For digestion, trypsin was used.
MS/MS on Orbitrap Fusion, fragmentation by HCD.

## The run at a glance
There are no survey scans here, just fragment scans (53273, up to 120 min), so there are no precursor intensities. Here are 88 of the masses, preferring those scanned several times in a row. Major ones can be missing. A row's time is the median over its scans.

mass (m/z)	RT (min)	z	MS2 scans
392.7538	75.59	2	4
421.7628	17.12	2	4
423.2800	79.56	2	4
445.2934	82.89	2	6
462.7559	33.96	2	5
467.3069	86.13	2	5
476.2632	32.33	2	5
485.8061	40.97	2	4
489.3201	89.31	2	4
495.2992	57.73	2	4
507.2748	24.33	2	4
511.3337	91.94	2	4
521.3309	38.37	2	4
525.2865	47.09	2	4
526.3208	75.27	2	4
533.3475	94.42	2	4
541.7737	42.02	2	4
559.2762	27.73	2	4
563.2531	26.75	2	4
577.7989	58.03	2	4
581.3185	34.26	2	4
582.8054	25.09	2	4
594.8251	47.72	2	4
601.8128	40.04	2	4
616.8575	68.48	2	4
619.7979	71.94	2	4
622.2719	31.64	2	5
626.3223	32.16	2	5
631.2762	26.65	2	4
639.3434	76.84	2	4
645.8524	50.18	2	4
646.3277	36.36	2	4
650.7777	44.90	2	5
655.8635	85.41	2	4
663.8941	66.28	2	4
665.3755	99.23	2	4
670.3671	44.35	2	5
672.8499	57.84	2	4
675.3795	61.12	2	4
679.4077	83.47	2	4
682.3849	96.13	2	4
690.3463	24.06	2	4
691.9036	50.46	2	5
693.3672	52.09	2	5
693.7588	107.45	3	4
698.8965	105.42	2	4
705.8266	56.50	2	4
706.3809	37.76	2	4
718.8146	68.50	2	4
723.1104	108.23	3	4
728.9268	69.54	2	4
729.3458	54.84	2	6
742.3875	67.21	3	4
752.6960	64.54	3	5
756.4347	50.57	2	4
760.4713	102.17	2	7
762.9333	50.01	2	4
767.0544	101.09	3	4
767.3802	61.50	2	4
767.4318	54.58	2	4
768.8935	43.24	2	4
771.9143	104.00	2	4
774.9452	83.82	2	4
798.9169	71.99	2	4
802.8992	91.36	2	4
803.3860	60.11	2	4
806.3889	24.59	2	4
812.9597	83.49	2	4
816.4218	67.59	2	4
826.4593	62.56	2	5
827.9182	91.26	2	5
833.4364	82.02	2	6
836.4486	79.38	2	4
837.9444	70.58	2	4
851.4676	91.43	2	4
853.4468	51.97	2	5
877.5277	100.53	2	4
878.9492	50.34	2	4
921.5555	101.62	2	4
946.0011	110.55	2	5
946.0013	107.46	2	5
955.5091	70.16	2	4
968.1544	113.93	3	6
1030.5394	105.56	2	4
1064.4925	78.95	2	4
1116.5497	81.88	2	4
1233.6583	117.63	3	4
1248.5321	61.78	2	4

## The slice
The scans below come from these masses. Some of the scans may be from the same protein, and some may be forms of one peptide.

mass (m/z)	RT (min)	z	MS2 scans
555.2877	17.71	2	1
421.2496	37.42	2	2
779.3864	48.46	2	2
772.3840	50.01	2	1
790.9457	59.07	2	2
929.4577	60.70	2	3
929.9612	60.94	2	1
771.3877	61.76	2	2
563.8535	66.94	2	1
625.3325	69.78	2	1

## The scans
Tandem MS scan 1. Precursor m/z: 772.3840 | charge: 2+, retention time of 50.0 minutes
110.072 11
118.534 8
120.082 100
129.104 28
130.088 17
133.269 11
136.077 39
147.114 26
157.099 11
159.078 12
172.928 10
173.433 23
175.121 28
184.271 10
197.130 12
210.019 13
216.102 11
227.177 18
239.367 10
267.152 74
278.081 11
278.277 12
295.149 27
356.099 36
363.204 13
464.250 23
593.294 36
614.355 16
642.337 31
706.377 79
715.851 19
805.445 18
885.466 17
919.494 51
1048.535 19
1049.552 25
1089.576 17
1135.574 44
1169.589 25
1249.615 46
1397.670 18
Sequences that fit:
1. FFNSENVIETSTR [very high]
Fragment assignments:
110.072 11 n/a
118.534 8 n/a
120.082 100 F immonium
129.104 28 n/a
130.088 17 n/a
133.269 11 n/a
136.077 39 n/a
147.114 26 n/a
157.099 11 n/a
159.078 12 n/a
172.928 10 n/a
173.433 23 n/a
175.121 28 y1
184.271 10 n/a
197.130 12 n/a
210.019 13 n/a
216.102 11 n/a
227.177 18 n/a
239.367 10 n/a
267.152 74 a2
278.081 11 n/a
278.277 12 n/a
295.149 27 b2
356.099 36 n/a
363.204 13 y3
464.250 23 y4
593.294 36 y5
614.355 16 n/a
642.337 31 n/a
706.377 79 y6
715.851 19 n/a
805.445 18 y7
885.466 17 n/a
919.494 51 y8
1048.535 19 y9
1049.552 25 n/a
1089.576 17 n/a
1135.574 44 y10
1169.589 25 n/a
1249.615 46 y11
1397.670 18 n/a

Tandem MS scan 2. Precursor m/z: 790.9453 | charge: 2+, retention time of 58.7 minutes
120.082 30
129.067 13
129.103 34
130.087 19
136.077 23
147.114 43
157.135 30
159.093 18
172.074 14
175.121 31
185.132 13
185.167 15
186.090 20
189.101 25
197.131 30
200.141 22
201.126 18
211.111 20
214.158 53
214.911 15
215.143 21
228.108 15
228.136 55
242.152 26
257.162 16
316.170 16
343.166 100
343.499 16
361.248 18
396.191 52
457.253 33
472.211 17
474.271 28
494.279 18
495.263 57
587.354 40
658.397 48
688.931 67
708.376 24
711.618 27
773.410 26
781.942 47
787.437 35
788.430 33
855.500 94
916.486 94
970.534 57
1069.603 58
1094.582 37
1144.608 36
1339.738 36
Sequences that fit:
1. QLGNVVDPQEIIQK [high]
Fragment assignments:
120.082 30 n/a
129.067 13 n/a
129.103 34 y1-H2O
130.087 19 y1-NH3
136.077 23 n/a
147.114 43 y1
157.135 30 n/a
159.093 18 n/a
172.074 14 n/a
175.121 31 n/a
185.132 13 n/a
185.167 15 n/a
186.090 20 n/a
189.101 25 n/a
197.131 30 n/a
200.141 22 n/a
201.126 18 n/a
211.111 20 n/a
214.158 53 a2
214.911 15 n/a
215.143 21 n/a
228.108 15 n/a
228.136 55 n/a
242.152 26 b2
257.162 16 y2-H2O
316.170 16 n/a
343.166 100 n/a
343.499 16 n/a
361.248 18 n/a
396.191 52 b4-NH3
457.253 33 n/a
472.211 17 n/a
474.271 28 n/a
494.279 18 b5-H2O
495.263 57 b5-NH3
587.354 40 n/a
658.397 48 n/a
688.931 67 n/a
708.376 24 b7-H2O
711.618 27 n/a
773.410 26 n/a
781.942 47 precursor-H2O++
787.437 35 n/a
788.430 33 n/a
855.500 94 y7
916.486 94 n/a
970.534 57 y8
1069.603 58 y9
1094.582 37 n/a
1144.608 36 n/a
1339.738 36 y12

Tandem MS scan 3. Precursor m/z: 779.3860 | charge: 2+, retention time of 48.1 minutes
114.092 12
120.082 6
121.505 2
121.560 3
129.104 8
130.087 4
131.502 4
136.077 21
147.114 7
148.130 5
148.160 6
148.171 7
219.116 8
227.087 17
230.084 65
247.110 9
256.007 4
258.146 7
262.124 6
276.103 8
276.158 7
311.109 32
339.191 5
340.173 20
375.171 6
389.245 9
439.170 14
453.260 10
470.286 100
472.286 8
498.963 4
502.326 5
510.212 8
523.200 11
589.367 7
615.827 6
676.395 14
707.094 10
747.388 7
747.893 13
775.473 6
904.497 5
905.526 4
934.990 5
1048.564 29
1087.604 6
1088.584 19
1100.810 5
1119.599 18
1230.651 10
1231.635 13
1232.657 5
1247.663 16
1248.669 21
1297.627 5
Sequences that fit:
1. YM[Oxidation]QAGSEVSSLLEK [very high]
Fragment assignments:
114.092 12 n/a
120.082 6 n/a
121.505 2 n/a
121.560 3 n/a
129.104 8 y1-H2O
130.087 4 y1-NH3
131.502 4 n/a
136.077 21 Y immonium
147.114 7 y1
148.130 5 n/a
148.160 6 n/a
148.171 7 n/a
219.116 8 n/a
227.087 17 n/a
230.084 65 n/a
247.110 9 b2-CH4SO
256.007 4 n/a
258.146 7 y2-H2O
262.124 6 n/a
276.103 8 n/a
276.158 7 y2
311.109 32 b2
339.191 5 n/a
340.173 20 n/a
375.171 6 b3-CH4SO
389.245 9 y3
439.170 14 b3
453.260 10 n/a
470.286 100 n/a
472.286 8 n/a
498.963 4 n/a
502.326 5 y4
510.212 8 b4
523.200 11 n/a
589.367 7 y5
615.827 6 y12-NH3++
676.395 14 y6
707.094 10 n/a
747.388 7 precursor-CH4SO++
747.893 13 n/a
775.473 6 y7
904.497 5 y8
905.526 4 n/a
934.990 5 n/a
1048.564 29 y10
1087.604 6 n/a
1088.584 19 n/a
1100.810 5 n/a
1119.599 18 y11
1230.651 10 y12-NH3
1231.635 13 n/a
1232.657 5 n/a
1247.663 16 y12
1248.669 21 y12 isotope
1297.627 5 n/a

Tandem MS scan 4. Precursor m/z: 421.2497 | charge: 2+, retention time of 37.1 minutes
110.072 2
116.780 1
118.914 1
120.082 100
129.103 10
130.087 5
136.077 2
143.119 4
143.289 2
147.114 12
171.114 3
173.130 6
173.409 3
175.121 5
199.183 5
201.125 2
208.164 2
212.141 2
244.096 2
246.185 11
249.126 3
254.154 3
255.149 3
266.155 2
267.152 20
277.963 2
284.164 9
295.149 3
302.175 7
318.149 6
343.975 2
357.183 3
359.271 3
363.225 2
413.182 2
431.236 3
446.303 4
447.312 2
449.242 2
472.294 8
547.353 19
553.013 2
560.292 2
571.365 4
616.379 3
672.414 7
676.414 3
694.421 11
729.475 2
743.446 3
Sequences that fit:
1. FFTSIVK [very high]
Fragment assignments:
110.072 2 n/a
116.780 1 n/a
118.914 1 n/a
120.082 100 F immonium
129.103 10 y1-H2O
130.087 5 y1-NH3
136.077 2 n/a
143.119 4 n/a
143.289 2 n/a
147.114 12 y1
171.114 3 n/a
173.130 6 int. SI-CO
173.409 3 n/a
175.121 5 n/a
199.183 5 n/a
201.125 2 int. SI
208.164 2 n/a
212.141 2 n/a
244.096 2 n/a
246.185 11 y2
249.126 3 int. FT
254.154 3 n/a
255.149 3 n/a
266.155 2 n/a
267.152 20 a2
277.963 2 n/a
284.164 9 int. TSI-H2O
295.149 3 b2
302.175 7 int. TSI
318.149 6 n/a
343.975 2 n/a
357.183 3 n/a
359.271 3 y3
363.225 2 n/a
413.182 2 n/a
431.236 3 n/a
446.303 4 y4
447.312 2 n/a
449.242 2 int. FTSI
472.294 8 n/a
547.353 19 y5
553.013 2 n/a
560.292 2 n/a
571.365 4 n/a
616.379 3 n/a
672.414 7 n/a
676.414 3 y6-H2O
694.421 11 y6
729.475 2 n/a
743.446 3 n/a

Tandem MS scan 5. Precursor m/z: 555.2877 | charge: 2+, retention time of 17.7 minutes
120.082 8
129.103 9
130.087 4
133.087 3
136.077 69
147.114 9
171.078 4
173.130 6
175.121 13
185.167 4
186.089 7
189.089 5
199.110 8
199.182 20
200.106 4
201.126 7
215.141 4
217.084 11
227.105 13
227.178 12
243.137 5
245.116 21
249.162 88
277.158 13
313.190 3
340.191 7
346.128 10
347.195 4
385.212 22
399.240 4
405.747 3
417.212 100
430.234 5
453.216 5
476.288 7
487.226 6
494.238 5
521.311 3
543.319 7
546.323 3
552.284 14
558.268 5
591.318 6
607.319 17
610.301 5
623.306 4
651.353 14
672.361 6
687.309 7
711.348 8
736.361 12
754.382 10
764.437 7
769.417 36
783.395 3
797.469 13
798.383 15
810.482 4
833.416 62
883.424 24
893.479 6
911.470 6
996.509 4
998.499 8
Sequences that fit:
1. TDELVVYDR [high]
Fragment assignments:
120.082 8 n/a
129.103 9 n/a
130.087 4 n/a
133.087 3 n/a
136.077 69 Y immonium
147.114 9 n/a
171.078 4 n/a
173.130 6 n/a
175.121 13 y1
185.167 4 n/a
186.089 7 n/a
189.089 5 a2
199.110 8 n/a
199.182 20 n/a
200.106 4 n/a
201.126 7 n/a
215.141 4 n/a
217.084 11 b2
227.105 13 n/a
227.178 12 n/a
243.137 5 n/a
245.116 21 n/a
249.162 88 n/a
277.158 13 n/a
313.190 3 n/a
340.191 7 n/a
346.128 10 b3
347.195 4 n/a
385.212 22 n/a
399.240 4 n/a
405.747 3 n/a
417.212 100 n/a
430.234 5 n/a
453.216 5 y3
476.288 7 n/a
487.226 6 n/a
494.238 5 n/a
521.311 3 n/a
543.319 7 n/a
546.323 3 n/a
552.284 14 y4
558.268 5 n/a
591.318 6 n/a
607.319 17 n/a
610.301 5 n/a
623.306 4 n/a
651.353 14 y5
672.361 6 n/a
687.309 7 n/a
711.348 8 n/a
736.361 12 n/a
754.382 10 n/a
764.437 7 y6
769.417 36 n/a
783.395 3 n/a
797.469 13 n/a
798.383 15 n/a
810.482 4 n/a
833.416 62 n/a
883.424 24 n/a
893.479 6 y7
911.470 6 n/a
996.509 4 n/a
998.499 8 n/a
Probably co-isolated: YLPELM[Oxidation]AEK, 2+, precursor 555.28. Ions: y1 (147.114), b2 (277.158), y3 (347.195), y5 (607.319), y6 (736.361), y7 (833.416)

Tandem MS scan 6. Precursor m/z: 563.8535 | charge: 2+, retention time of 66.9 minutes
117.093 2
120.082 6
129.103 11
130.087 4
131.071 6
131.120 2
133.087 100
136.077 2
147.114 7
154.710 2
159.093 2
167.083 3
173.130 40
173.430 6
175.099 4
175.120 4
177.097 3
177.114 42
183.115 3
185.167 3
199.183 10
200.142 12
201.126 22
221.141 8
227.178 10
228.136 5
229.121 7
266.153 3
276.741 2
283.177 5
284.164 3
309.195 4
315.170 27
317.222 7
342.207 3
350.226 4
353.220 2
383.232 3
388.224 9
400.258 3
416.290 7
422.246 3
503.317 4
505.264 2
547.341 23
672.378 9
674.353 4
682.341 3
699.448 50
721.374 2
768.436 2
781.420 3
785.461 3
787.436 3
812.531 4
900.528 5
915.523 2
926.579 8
Sequences that fit:
1. SLNIPSVVGLK [very high]
Fragment assignments:
117.093 2 n/a
120.082 6 n/a
129.103 11 y1-H2O
130.087 4 y1-NH3
131.071 6 n/a
131.120 2 n/a
133.087 100 n/a
136.077 2 n/a
147.114 7 y1
154.710 2 n/a
159.093 2 n/a
167.083 3 n/a
173.130 40 a2
173.430 6 n/a
175.099 4 n/a
175.120 4 n/a
177.097 3 n/a
177.114 42 n/a
183.115 3 b2-H2O
185.167 3 n/a
199.183 10 n/a
200.142 12 n/a
201.126 22 b2
221.141 8 n/a
227.178 10 n/a
228.136 5 n/a
229.121 7 n/a
266.153 3 int. PSV-H2O
276.741 2 n/a
283.177 5 n/a
284.164 3 int. PSV
309.195 4 n/a
315.170 27 b3
317.222 7 y3
342.207 3 n/a
350.226 4 y7++
353.220 2 n/a
383.232 3 int. PSVV
388.224 9 n/a
400.258 3 n/a
416.290 7 y4
422.246 3 n/a
503.317 4 n/a
505.264 2 n/a
547.341 23 n/a
672.378 9 n/a
674.353 4 n/a
682.341 3 n/a
699.448 50 y7
721.374 2 n/a
768.436 2 n/a
781.420 3 n/a
785.461 3 n/a
787.436 3 n/a
812.531 4 y8
900.528 5 n/a
915.523 2 n/a
926.579 8 y9
Probably co-isolated: LDLLGNLPGSK, 2+, precursor 563.83. Ions: b2 (229.121), b3 (342.207), y4 (388.224), y7 (672.378), y8 (785.461)

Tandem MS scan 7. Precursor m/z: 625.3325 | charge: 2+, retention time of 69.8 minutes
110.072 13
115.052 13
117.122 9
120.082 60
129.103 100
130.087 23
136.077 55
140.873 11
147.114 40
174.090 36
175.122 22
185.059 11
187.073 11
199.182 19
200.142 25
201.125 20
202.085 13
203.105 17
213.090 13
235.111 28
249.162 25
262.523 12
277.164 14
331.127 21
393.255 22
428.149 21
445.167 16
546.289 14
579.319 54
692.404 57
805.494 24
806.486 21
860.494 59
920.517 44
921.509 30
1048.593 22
Sequences that fit:
1. NSQDILGEFVK [very high]
Fragment assignments:
110.072 13 n/a
115.052 13 n/a
117.122 9 n/a
120.082 60 F immonium
129.103 100 y1-H2O
130.087 23 y1-NH3
136.077 55 n/a
140.873 11 n/a
147.114 40 y1
174.090 36 a2
175.122 22 n/a
185.059 11 b2-NH3
187.073 11 int. GE
199.182 19 n/a
200.142 25 n/a
201.125 20 n/a
202.085 13 b2
203.105 17 n/a
213.090 13 n/a
235.111 28 n/a
249.162 25 n/a
262.523 12 n/a
277.164 14 n/a
331.127 21 int. SQD
393.255 22 y3
428.149 21 b4-NH3
445.167 16 b4
546.289 14 n/a
579.319 54 y5
692.404 57 y6
805.494 24 y7
806.486 21 n/a
860.494 59 n/a
920.517 44 y8
921.509 30 n/a
1048.593 22 y9

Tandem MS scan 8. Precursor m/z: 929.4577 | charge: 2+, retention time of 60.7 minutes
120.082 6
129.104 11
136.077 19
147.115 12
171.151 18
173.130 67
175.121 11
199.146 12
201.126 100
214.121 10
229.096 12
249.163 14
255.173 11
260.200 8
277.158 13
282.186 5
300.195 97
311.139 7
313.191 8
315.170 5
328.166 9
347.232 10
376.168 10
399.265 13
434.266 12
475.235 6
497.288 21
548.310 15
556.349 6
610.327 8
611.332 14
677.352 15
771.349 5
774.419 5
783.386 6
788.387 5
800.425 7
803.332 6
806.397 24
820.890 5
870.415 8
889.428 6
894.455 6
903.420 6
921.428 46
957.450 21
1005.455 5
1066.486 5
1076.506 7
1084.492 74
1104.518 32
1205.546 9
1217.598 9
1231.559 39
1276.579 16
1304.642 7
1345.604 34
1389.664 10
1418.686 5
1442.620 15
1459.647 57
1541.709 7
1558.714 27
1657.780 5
Sequences that fit:
1. SIVVNNFYDEENSSLK [very high]
Fragment assignments:
120.082 6 F immonium
129.104 11 y1-H2O
136.077 19 Y immonium
147.115 12 y1
171.151 18 int. VV-CO
173.130 67 a2
175.121 11 n/a
199.146 12 int. VV
201.126 100 b2
214.121 10 int. VN
229.096 12 int. NN
249.163 14 n/a
255.173 11 n/a
260.200 8 y2
277.158 13 n/a
282.186 5 b3-H2O
300.195 97 b3
311.139 7 n/a
313.191 8 int. VVN
315.170 5 n/a
328.166 9 int. VNN
347.232 10 y3
376.168 10 int. NNF
399.265 13 b4
434.266 12 y4
475.235 6 int. VNNF
497.288 21 n/a
548.310 15 y5
556.349 6 n/a
610.327 8 b6-NH3
611.332 14 n/a
677.352 15 y6
771.349 5 y13-NH3++
774.419 5 b7
783.386 6 n/a
788.387 5 y7-H2O
800.425 7 n/a
803.332 6 n/a
806.397 24 y7
820.890 5 y14-NH3++
870.415 8 n/a
889.428 6 n/a
894.455 6 n/a
903.420 6 y8-H2O
921.428 46 y8
957.450 21 n/a
1005.455 5 n/a
1066.486 5 y9-H2O
1076.506 7 n/a
1084.492 74 y9
1104.518 32 n/a
1205.546 9 n/a
1217.598 9 n/a
1231.559 39 y10
1276.579 16 n/a
1304.642 7 n/a
1345.604 34 y11
1389.664 10 n/a
1418.686 5 n/a
1442.620 15 y12-NH3
1459.647 57 y12
1541.709 7 n/a
1558.714 27 y13
1657.780 5 y14
Probably co-isolated: EAQAALAEAQEDLESER, 2+, precursor 930.45. Ions: y1 (175.121), y8 (1005.455), y10 (1205.546), y11 (1276.579), y12 (1389.664)

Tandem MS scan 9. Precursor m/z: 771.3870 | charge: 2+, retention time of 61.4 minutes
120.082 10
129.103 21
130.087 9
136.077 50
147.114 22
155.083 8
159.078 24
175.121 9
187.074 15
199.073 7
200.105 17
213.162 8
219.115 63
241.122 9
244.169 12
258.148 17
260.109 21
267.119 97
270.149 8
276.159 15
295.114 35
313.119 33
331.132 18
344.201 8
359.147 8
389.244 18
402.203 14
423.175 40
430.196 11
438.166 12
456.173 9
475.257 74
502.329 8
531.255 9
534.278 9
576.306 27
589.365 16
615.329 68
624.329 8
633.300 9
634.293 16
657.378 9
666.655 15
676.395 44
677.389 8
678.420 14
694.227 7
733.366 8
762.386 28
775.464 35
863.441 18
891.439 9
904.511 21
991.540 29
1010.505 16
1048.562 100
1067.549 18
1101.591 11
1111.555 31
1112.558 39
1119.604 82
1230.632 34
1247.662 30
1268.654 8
Relative to scan 3, this peptide measures about 16.00 Da lighter. Recurring here: that scan's y4, y5, y6, y7, y8, y10, y11 and y12. Moved by the same mass: that scan's b2 to 295.114, b3 to 423.175.
Sequences that fit:
1. YMQAGSEVSSLLEK [very high]
Fragment assignments:
120.082 10 n/a
129.103 21 y1-H2O
130.087 9 y1-NH3
136.077 50 Y immonium
147.114 22 y1
155.083 8 n/a
159.078 24 n/a
175.121 9 n/a
187.074 15 n/a
199.073 7 n/a
200.105 17 int. QA
213.162 8 n/a
219.115 63 n/a
241.122 9 n/a
244.169 12 n/a
258.148 17 y2-H2O
260.109 21 int. MQ
267.119 97 a2
270.149 8 n/a
276.159 15 y2
295.114 35 b2
313.119 33 n/a
331.132 18 n/a
344.201 8 n/a
359.147 8 n/a
389.244 18 y3
402.203 14 n/a
423.175 40 b3
430.196 11 n/a
438.166 12 n/a
456.173 9 n/a
475.257 74 n/a
502.329 8 y4
531.255 9 n/a
534.278 9 n/a
576.306 27 n/a
589.365 16 y5
615.329 68 y12-H2O++
624.329 8 y12++
633.300 9 n/a
634.293 16 n/a
657.378 9 n/a
666.655 15 n/a
676.395 44 y6
677.389 8 n/a
678.420 14 n/a
694.227 7 n/a
733.366 8 n/a
762.386 28 precursor-H2O++
775.464 35 y7
863.441 18 n/a
891.439 9 n/a
904.511 21 y8
991.540 29 y9
1010.505 16 n/a
1048.562 100 y10
1067.549 18 n/a
1101.591 11 y11-H2O
1111.555 31 n/a
1112.558 39 n/a
1119.604 82 y11
1230.632 34 y12-NH3
1247.662 30 y12
1268.654 8 n/a
Probably co-isolated: DASGVTFTWTPSSGK, 2+, precursor 770.88. Ions: b2 (187.074), b5 (430.196), y5 (475.257), y6 (576.306), y8 (863.441), y9 (1010.505), y10 (1111.555)

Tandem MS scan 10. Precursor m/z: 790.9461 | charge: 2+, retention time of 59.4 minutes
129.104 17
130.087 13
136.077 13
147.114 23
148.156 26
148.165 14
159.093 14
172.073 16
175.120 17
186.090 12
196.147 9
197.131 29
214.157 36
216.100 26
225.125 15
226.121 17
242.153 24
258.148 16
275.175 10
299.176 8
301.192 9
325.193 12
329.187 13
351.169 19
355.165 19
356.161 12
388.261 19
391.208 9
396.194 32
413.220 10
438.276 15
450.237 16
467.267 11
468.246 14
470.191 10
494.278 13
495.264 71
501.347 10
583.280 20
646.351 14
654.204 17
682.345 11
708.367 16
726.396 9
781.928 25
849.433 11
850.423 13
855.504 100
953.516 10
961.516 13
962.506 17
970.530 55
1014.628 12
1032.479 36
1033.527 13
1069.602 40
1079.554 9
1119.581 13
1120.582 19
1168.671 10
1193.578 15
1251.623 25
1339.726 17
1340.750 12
Same precursor as scan 2. Recurring here: scan 2's b2, y1, y7, y8, y9 and y12.
Sequences that fit:
1. QLGNVVDPQEIIQK [very high]
Fragment assignments:
129.104 17 y1-H2O
130.087 13 y1-NH3
136.077 13 n/a
147.114 23 y1
148.156 26 n/a
148.165 14 n/a
159.093 14 n/a
172.073 16 int. GN
175.120 17 n/a
186.090 12 n/a
196.147 9 n/a
197.131 29 n/a
214.157 36 a2
216.100 26 n/a
225.125 15 b2-NH3
226.121 17 int. PQ
242.153 24 b2
258.148 16 y2-NH3
275.175 10 y2
299.176 8 b3
301.192 9 n/a
325.193 12 n/a
329.187 13 n/a
351.169 19 n/a
355.165 19 int. PQE
356.161 12 n/a
388.261 19 y3
391.208 9 n/a
396.194 32 b4-NH3
413.220 10 b4
438.276 15 n/a
450.237 16 n/a
467.267 11 n/a
468.246 14 n/a
470.191 10 int. DPQE
494.278 13 b5-H2O
495.264 71 b5-NH3
501.347 10 y4
583.280 20 n/a
646.351 14 n/a
654.204 17 n/a
682.345 11 n/a
708.367 16 b7-H2O
726.396 9 b7
781.928 25 n/a
849.433 11 n/a
850.423 13 n/a
855.504 100 y7
953.516 10 y8-NH3
961.516 13 n/a
962.506 17 n/a
970.530 55 y8
1014.628 12 n/a
1032.479 36 n/a
1033.527 13 n/a
1069.602 40 y9
1079.554 9 n/a
1119.581 13 n/a
1120.582 19 n/a
1168.671 10 y10
1193.578 15 n/a
1251.623 25 n/a
1339.726 17 y12
1340.750 12 n/a

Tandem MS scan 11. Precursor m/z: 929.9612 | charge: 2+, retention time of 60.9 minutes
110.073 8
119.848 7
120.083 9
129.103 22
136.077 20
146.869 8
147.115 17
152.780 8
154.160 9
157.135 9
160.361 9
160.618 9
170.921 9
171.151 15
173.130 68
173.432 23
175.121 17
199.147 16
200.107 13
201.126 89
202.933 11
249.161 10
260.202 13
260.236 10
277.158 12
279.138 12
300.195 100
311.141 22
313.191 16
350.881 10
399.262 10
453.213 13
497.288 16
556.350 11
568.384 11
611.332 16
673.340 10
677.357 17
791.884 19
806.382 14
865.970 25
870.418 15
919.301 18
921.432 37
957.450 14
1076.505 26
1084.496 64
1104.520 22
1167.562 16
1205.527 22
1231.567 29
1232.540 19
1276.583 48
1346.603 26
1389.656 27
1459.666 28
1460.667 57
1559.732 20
Sequences that fit:
1. SIVVNNFYDEENSSLK at M+1 [very high]
Fragment assignments:
110.073 8 n/a
119.848 7 n/a
120.083 9 F immonium
129.103 22 y1-H2O
136.077 20 Y immonium
146.869 8 n/a
147.115 17 y1
152.780 8 n/a
154.160 9 n/a
157.135 9 n/a
160.361 9 n/a
160.618 9 n/a
170.921 9 n/a
171.151 15 n/a
173.130 68 a2
173.432 23 n/a
175.121 17 n/a
199.147 16 n/a
200.107 13 n/a
201.126 89 b2
202.933 11 n/a
249.161 10 n/a
260.202 13 y2
260.236 10 n/a
277.158 12 n/a
279.138 12 n/a
300.195 100 b3
311.141 22 n/a
313.191 16 int. VVN
350.881 10 n/a
399.262 10 b4
453.213 13 n/a
497.288 16 n/a
556.350 11 n/a
568.384 11 n/a
611.332 16 n/a
673.340 10 n/a
677.357 17 y6
791.884 19 n/a
806.382 14 n/a
865.970 25 n/a
870.418 15 n/a
919.301 18 n/a
921.432 37 y8
957.450 14 n/a
1076.505 26 n/a
1084.496 64 y9
1104.520 22 n/a
1167.562 16 n/a
1205.527 22 n/a
1231.567 29 y10
1232.540 19 n/a
1276.583 48 n/a
1346.603 26 n/a
1389.656 27 n/a
1459.666 28 y12
1460.667 57 y12 isotope
1559.732 20 n/a

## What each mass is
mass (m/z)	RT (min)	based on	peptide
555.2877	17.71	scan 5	TDELVVYDR
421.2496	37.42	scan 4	FFTSIVK
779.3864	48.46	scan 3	YM[Oxidation]QAGSEVSSLLEK
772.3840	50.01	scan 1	FFNSENVIETSTR
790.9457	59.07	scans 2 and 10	QLGNVVDPQEIIQK
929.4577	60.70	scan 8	SIVVNNFYDEENSSLK
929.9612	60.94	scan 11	SIVVNNFYDEENSSLK at M+1
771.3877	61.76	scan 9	YMQAGSEVSSLLEK
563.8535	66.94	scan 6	SLNIPSVVGLK
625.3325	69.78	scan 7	NSQDILGEFVK